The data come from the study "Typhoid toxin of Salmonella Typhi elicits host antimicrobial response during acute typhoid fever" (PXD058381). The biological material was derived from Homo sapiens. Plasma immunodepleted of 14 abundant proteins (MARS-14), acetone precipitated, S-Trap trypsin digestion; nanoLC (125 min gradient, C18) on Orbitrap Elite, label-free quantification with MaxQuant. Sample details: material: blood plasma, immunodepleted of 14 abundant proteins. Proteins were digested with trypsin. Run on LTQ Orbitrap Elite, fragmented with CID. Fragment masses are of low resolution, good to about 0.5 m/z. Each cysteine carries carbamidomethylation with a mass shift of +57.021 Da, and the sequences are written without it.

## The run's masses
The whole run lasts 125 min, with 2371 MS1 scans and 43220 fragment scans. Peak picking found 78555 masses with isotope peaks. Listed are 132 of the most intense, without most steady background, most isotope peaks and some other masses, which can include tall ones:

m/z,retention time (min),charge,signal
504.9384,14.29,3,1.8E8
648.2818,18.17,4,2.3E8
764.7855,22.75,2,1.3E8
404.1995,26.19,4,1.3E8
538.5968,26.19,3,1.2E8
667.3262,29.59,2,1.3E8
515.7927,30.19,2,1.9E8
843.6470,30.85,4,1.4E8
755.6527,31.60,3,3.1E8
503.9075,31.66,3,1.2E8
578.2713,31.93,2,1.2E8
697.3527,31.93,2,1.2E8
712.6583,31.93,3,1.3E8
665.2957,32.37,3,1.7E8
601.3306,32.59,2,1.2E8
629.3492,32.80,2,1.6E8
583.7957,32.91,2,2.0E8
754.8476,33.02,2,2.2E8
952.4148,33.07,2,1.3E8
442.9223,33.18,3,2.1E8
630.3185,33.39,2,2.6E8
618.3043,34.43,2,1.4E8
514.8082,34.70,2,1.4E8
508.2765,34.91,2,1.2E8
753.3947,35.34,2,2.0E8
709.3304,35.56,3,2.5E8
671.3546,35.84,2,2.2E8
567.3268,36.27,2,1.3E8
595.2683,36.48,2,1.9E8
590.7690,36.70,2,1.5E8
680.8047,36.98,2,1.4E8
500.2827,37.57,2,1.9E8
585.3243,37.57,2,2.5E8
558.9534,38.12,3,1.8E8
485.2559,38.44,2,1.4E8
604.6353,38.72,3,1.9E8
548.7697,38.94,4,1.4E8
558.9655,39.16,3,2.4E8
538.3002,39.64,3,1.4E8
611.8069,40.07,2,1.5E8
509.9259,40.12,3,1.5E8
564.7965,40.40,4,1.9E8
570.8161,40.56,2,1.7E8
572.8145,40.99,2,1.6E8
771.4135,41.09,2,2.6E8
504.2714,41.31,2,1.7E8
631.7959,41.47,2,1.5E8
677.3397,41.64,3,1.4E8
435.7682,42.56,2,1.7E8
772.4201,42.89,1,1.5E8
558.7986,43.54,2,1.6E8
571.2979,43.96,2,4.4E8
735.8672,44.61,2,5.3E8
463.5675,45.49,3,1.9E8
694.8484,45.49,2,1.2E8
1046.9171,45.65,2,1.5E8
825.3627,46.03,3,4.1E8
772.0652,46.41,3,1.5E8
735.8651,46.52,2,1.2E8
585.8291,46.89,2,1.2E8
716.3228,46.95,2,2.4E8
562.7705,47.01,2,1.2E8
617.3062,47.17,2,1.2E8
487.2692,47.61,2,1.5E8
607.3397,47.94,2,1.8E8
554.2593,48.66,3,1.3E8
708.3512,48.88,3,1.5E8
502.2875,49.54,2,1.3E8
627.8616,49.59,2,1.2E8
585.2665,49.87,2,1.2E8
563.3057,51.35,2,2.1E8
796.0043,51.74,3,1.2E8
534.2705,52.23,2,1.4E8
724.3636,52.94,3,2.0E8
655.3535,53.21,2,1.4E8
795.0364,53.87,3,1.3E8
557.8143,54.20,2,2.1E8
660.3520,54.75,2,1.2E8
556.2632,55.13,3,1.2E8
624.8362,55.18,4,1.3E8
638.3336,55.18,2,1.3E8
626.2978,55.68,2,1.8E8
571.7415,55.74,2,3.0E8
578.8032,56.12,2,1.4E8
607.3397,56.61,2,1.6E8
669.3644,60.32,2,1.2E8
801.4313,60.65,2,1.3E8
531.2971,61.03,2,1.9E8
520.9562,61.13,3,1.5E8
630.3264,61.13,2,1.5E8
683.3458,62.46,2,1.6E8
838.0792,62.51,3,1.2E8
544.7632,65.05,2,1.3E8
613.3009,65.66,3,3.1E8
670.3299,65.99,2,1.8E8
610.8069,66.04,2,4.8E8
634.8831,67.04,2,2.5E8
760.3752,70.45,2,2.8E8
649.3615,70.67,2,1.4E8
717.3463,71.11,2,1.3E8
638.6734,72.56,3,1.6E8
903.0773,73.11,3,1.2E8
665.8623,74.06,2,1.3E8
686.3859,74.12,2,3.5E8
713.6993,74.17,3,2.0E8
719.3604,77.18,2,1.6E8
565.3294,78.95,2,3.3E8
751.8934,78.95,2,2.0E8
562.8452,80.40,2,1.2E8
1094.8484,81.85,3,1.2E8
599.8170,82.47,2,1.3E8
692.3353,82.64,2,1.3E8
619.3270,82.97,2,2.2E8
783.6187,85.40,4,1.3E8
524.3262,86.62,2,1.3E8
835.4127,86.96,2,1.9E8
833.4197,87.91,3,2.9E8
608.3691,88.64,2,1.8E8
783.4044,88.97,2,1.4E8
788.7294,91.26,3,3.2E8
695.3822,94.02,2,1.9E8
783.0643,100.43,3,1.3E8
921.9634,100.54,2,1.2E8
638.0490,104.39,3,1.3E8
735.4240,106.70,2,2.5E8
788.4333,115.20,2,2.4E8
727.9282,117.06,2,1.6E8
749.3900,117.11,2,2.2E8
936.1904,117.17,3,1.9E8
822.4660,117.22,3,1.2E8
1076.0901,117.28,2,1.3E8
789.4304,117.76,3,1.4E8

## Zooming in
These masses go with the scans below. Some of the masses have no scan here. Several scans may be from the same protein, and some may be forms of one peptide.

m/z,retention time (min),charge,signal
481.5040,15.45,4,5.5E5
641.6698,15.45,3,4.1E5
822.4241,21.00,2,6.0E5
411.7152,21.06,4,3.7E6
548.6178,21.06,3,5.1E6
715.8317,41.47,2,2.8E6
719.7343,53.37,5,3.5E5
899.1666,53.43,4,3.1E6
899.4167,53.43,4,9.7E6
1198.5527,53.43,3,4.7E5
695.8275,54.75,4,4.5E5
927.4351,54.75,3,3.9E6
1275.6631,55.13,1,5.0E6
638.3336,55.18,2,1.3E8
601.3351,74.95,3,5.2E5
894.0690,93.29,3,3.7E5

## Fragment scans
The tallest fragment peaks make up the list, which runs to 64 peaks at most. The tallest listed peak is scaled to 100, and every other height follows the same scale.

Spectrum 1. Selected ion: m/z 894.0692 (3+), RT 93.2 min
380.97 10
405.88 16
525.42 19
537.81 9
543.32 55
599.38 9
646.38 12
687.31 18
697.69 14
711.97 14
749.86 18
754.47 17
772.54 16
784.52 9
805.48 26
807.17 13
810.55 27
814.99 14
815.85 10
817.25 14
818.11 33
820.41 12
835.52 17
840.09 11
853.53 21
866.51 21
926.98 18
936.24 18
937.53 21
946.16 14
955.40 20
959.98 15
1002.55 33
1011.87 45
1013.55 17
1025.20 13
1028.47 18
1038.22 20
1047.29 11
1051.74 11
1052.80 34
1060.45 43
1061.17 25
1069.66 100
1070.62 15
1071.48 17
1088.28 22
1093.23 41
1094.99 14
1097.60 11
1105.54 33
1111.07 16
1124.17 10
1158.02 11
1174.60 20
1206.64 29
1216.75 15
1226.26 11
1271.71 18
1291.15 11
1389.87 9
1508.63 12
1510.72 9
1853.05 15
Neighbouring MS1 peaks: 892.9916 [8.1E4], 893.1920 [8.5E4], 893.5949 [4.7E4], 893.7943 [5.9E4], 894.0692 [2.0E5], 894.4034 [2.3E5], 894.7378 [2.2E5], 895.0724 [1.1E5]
Assigned peaks: none made
Top hit: none found

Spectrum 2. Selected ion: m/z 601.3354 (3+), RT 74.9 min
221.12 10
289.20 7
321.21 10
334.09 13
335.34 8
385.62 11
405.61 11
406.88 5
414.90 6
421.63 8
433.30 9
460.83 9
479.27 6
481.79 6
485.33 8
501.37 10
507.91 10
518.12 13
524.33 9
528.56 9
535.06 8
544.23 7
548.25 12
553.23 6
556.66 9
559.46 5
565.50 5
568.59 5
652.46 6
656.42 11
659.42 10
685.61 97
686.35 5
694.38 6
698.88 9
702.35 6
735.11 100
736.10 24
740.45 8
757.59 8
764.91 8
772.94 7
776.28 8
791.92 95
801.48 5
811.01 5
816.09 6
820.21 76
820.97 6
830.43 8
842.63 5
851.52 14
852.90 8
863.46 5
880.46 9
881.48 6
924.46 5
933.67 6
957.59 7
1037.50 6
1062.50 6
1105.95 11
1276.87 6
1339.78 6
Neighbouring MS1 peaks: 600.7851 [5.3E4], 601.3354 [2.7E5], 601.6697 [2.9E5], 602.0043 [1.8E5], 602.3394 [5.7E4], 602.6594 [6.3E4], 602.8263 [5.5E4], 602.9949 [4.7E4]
Assigned peaks: 933.67 y7, 518.12 y8 2+ +T, 553.23 y9 2+ +A, 685.61 y11 2+ +TY, 735.11 y12 2+ +V, 791.92 y13 2+ +L, 820.21 y14 2+ +G, 221.12 b2 +YG, 334.09 b3 +L, 433.30 b4 +V, 565.50 b10 2+, 656.42 y5-NH3, 811.01 y14-H2O 2+, 851.52 b8-H2O, 507.91 b9-H2O 2+
Top hit: YGLVTYATYPKIWVK (firm, 99%)
Source protein: Complement factor B (CFB, P00751)

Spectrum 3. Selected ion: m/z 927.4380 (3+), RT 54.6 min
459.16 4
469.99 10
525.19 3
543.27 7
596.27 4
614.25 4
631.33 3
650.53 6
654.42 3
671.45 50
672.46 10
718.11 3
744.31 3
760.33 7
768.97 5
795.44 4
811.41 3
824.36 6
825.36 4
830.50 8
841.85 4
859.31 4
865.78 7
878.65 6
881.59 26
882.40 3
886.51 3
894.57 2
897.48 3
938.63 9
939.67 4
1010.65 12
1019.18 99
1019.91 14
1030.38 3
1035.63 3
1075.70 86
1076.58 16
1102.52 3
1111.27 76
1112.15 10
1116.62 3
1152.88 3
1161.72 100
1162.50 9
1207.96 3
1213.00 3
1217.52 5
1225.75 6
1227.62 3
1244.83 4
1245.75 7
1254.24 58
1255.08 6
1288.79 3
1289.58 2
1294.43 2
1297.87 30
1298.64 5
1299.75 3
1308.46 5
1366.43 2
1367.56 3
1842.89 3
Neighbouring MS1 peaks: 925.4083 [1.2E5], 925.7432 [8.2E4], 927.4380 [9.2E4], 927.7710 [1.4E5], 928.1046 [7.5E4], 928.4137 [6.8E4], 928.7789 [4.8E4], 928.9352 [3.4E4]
Assigned peaks: 671.45 y6, 938.63 y9 +PGI, 469.99 y9 2+, 760.33 y14 2+, 881.59 y17 2+ +NGA, 1019.18 y19 2+ +CD, 1075.70 y20 2+ +I, 1111.27 y21 2+ +A, 1161.72 y22 2+ +T, 1225.75 y23 2+ +Q, 1254.24 y24 2+ +G, 1297.87 y25 2+ +S, 459.16 b4, 631.33 b6 +TA, 744.31 b7 +I, 1842.89 b17, 654.42 y6-NH3, 1035.63 y10-NH3, 830.50 y24-H2O 3+, 543.27 b5-NH3, 614.25 b6-NH3, 886.51 b8-H2O, 672.46 y6 isotope, 939.67 y9 isotope
Top hit: WSGQTAICDNGAGYCSNPGIPIGTRK (firm, 99%)
Source protein: Complement factor B (CFB, P00751)

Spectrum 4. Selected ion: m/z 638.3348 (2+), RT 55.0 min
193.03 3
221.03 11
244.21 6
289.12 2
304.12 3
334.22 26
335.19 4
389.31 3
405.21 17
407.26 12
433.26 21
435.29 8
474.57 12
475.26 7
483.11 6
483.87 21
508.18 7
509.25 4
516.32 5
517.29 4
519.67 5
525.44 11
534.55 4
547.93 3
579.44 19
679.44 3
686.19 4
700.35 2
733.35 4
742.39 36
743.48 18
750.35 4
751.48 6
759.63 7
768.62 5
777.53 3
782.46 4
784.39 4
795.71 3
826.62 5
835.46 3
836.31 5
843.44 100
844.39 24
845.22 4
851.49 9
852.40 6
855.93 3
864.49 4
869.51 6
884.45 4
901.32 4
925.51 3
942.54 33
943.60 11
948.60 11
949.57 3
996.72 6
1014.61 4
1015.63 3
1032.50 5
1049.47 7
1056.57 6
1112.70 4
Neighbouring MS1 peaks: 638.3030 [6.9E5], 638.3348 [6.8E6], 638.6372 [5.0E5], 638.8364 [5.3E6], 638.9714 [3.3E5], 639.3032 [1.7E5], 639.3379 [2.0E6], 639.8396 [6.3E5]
Against scan 2, this peptide measures about 526.33 Da lighter. The peaks in common include scan 2's b2, b3 and b4. Shifted by that mass: that scan's y7 to 407.26 (y3 here).
Assigned peaks: 244.21 y2 +PK, 407.26 y3 +Y, 508.18 y4 +T, 579.44 y5 +A, 742.39 y6 +Y, 843.44 y7 +T, 942.54 y8 +V, 1112.70 y10 +GL, 221.03 b2 +YG, 334.22 b3 +L, 433.26 b4 +V, 869.51 b8, 1032.50 b9 +Y, 389.31 y3-H2O, 925.51 y8-NH3, 516.32 b5-H2O, 679.44 b6-H2O, 750.35 b7-H2O, 851.49 b8-H2O, 1014.61 b9-H2O, 193.03 a2, 405.21 a4, 743.48 y6 isotope, 844.39 y7 isotope, 852.40 b8-H2O isotope, 943.60 y8 isotope
Top hit: YGLVTYATYPK (firm, 99%)
Source protein: Complement factor B (CFB, P00751)

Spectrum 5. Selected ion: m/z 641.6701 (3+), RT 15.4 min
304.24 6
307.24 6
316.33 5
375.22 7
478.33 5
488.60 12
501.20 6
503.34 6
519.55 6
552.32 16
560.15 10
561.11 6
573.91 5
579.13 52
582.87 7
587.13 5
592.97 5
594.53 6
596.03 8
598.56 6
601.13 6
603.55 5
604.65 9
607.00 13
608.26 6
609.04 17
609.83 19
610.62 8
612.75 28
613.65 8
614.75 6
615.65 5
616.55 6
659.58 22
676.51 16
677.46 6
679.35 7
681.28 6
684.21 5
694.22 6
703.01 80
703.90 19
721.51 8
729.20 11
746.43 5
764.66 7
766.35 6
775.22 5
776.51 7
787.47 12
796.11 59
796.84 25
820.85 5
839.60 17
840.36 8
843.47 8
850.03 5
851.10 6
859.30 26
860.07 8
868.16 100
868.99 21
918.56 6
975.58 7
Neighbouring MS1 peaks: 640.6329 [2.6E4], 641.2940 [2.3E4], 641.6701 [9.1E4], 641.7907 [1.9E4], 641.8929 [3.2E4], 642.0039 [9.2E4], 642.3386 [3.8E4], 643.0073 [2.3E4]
Assigned peaks: 375.22 y3 +TVR, 503.34 y4 +K, 746.43 y6 +DQ, 975.58 y8 +TQ, 488.60 y8 2+, 552.32 y9 2+ +K, 609.04 y10 2+ +L, 659.58 y11 2+ +T, 703.01 y12 2+ +S, 796.11 y13 2+ +W, 839.60 y14 2+ +S, 560.15 y14 3+, 868.16 y15 2+ +G, 579.13 y15 3+, 918.56 y16 2+ +T, 612.75 y16 3+, 501.20 b5-H2O
Top hit: STGSWSTLKTQDQKTVR (firm, 99%)
Source protein: Complement factor B (CFB, P00751)

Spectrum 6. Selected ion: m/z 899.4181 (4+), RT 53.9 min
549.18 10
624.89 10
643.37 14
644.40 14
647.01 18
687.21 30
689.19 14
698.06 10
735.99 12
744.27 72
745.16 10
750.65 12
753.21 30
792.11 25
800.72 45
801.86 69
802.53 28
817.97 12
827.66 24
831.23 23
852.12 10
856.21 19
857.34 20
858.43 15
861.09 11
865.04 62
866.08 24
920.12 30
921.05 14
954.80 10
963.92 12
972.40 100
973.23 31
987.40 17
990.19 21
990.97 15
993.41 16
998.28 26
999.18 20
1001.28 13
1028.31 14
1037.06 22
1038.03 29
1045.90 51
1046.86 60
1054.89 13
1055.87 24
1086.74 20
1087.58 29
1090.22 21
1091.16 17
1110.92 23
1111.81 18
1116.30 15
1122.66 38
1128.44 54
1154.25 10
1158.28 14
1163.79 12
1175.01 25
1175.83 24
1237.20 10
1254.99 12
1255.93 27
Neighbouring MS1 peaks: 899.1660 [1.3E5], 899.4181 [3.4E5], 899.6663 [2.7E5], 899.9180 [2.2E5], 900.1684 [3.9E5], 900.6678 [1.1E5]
Assigned peaks: 865.04 y15 2+, 972.40 y17 2+ +SQ, 1045.90 y18 2+ +F, 1175.01 y20 2+ +EE, 1254.99 y21 2+ +C, 1128.44 y28 3+, 987.40 b8
Top hit: VLNCDKQEVCEEFSQQLNSN[Deamidated]GCITQQVHTK (tentative, 50%); else VLNCDKQEVCEEFSQQLN[Deamidated]SNGCITQQVHTK (speculative, 20%); else VLNCDKQEVCEEFSQQ[Deamidated]LNSNGCITQQVHTK (speculative, 5%)
Localization is not certain.
Source protein: Pregnancy zone protein (PZP, P20742), if the peptide is right

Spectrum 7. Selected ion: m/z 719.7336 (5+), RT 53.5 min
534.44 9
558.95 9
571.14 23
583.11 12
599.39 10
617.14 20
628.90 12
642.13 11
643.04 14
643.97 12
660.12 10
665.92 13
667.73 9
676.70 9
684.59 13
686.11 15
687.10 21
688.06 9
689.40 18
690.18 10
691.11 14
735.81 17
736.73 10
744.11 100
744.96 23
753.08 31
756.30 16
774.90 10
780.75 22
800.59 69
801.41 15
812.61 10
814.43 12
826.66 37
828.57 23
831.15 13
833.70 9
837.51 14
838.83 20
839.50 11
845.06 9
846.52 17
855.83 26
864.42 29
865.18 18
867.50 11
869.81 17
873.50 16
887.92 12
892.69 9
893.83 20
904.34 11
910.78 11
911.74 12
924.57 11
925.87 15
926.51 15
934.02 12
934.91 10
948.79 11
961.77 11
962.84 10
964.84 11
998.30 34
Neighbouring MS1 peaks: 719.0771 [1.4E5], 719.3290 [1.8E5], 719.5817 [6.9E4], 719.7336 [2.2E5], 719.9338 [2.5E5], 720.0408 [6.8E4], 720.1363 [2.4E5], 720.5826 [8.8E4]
Assigned peaks: none made
Top hit: unknown

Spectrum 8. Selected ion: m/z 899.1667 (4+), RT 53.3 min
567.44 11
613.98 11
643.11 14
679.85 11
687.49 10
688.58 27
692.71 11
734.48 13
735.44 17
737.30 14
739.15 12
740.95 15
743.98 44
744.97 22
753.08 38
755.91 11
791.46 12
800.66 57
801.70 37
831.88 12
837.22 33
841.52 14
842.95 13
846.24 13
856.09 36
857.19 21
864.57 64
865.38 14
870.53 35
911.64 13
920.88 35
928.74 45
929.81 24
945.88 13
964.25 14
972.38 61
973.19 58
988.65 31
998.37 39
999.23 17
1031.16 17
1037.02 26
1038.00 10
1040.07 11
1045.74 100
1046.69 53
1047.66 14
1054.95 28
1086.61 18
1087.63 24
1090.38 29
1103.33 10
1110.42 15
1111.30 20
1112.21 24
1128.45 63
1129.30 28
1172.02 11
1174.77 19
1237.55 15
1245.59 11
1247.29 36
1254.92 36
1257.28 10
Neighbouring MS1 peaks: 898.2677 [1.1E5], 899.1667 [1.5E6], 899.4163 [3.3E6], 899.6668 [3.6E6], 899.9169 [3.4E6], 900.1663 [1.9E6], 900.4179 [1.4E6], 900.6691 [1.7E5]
Assigned peaks: 841.52 y7, 800.66 y14 2+, 864.57 y15 2+ +Q, 928.74 y16 2+ +Q, 972.38 y17 2+ +S, 1045.74 y18 2+ +F, 1174.77 y20 2+ +EE, 1254.92 y21 2+ +C, 1086.61 b9, 688.58 b11 2+ +CE, 753.08 b12 2+ +E, 998.37 y25 3+ or b16 2+
Top hit: VLNCDKQEVCEEFSQQLNSNGCITQQVHTK (good, 90%)
Source protein: Pregnancy zone protein (PZP, P20742)

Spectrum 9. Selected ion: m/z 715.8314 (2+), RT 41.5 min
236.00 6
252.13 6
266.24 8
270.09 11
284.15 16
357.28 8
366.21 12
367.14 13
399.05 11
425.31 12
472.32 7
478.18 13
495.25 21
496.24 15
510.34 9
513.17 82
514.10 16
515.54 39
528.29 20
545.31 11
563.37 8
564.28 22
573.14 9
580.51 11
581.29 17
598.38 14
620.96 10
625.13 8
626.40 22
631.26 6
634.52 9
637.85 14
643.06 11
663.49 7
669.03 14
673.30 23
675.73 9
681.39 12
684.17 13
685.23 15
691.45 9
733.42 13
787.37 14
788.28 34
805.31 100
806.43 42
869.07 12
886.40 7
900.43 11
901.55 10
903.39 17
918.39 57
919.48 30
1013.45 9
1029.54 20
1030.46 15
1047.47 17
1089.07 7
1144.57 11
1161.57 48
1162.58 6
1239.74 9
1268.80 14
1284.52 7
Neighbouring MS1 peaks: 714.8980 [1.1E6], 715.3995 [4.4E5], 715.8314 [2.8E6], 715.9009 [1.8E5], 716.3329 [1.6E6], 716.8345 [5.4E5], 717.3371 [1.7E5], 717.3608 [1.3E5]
Assigned peaks: 284.15 y2 +HK, 399.05 y3 +D, 528.29 y4 +E, 805.31 y6 +NY, 918.39 y7 +I, 1047.47 y8 +E, 1161.57 y9 +N, 581.29 y9 2+, 637.85 y10 2+ +L, 270.09 b2 +[Formyl]-QL, 513.17 b4 +NE, 626.40 b5 +I, 903.39 b7 +NY, 1284.52 b10 +EDH, 266.24 y2-H2O, 673.30 y5-H2O, 788.28 y6-NH3, 900.43 y7-H2O, 252.13 b2-H2O, 366.21 b3-H2O, 367.14 b3-NH3, 495.25 b4-H2O, 886.40 b7-NH3, 514.10 b4 isotope, 806.43 y6 isotope, 919.48 y7 isotope, 1162.58 y9 isotope
Top hit: [Formyl]-QLNEINYEDHK (good, 85%)
Source protein: Complement factor B (CFB, P00751)

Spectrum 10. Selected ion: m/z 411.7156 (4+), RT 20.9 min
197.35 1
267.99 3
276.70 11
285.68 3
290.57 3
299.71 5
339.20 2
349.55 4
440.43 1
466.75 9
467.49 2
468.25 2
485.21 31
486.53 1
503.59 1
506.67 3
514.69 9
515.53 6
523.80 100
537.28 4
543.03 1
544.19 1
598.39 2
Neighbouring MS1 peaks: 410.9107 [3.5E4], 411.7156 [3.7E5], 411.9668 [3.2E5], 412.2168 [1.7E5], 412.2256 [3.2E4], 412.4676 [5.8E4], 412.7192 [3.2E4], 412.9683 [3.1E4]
Assigned peaks: 466.75 y7 2+, 523.80 y8 2+ +N, 485.21 b4, 598.39 b5 +I, 514.69 y8-H2O 2+
Top hit: QLNEINYEDHKLK (good, 90%)
Source protein: Complement factor B (CFB, P00751)

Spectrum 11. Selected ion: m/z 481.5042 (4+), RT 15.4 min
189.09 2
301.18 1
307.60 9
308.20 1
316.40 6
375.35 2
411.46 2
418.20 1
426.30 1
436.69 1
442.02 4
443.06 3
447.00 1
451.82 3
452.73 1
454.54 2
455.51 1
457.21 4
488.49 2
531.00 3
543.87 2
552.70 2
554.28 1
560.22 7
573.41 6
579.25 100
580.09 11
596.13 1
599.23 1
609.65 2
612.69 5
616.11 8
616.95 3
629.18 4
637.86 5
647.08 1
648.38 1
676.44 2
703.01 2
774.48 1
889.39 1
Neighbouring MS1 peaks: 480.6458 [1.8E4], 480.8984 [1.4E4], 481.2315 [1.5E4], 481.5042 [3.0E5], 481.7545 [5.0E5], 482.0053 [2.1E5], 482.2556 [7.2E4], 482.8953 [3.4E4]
Same neutral mass as scan 5, at another charge and at about the same time. Shared peaks include that scan's y8 2+, y9 2+, y14 3+ and y15 3+.
Assigned peaks: 316.40 y5 2+, 488.49 y8 2+ +TQD, 552.70 y9 2+ +K, 560.22 y14 3+, 579.25 y15 3+ +G, 189.09 b2 +ST, 637.86 b12-H2O 2+
Top hit: STGSWSTLKTQDQKTVR (firm, 98%)
Source protein: Complement factor B (CFB, P00751)

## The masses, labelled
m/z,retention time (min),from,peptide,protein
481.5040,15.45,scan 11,STGSWSTLKTQDQKTVR,CFB
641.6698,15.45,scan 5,STGSWSTLKTQDQKTVR,CFB
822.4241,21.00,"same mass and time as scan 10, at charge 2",QLNEINYEDHKLK,CFB
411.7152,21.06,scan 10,QLNEINYEDHKLK,CFB
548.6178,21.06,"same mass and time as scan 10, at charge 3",QLNEINYEDHKLK,CFB
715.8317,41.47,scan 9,[Formyl]-QLNEINYEDHK,CFB
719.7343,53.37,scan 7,unassigned,-
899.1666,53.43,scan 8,VLNCDKQEVCEEFSQQLNSNGCITQQVHTK,PZP
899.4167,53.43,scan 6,VLNCDKQEVCEEFSQQLNSN[Deamidated]GCITQQVHTK (only a guess),"PZP, if the peptide is right"
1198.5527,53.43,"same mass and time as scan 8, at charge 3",VLNCDKQEVCEEFSQQLNSNGCITQQVHTK,PZP
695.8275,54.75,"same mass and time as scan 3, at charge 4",WSGQTAICDNGAGYCSNPGIPIGTRK,CFB
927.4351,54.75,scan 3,WSGQTAICDNGAGYCSNPGIPIGTRK,CFB
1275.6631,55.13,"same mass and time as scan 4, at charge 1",YGLVTYATYPK,CFB
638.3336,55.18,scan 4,YGLVTYATYPK,CFB
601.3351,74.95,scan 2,YGLVTYATYPKIWVK,CFB
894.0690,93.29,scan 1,unassigned,-

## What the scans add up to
- Scans 2, 3, 4, 5, 9, 10 and 11: 6 peptides of Complement factor B (CFB, P00751). These scans cover residues 78-94, 151-176, 309-323 and 338-350 of its 764 residues.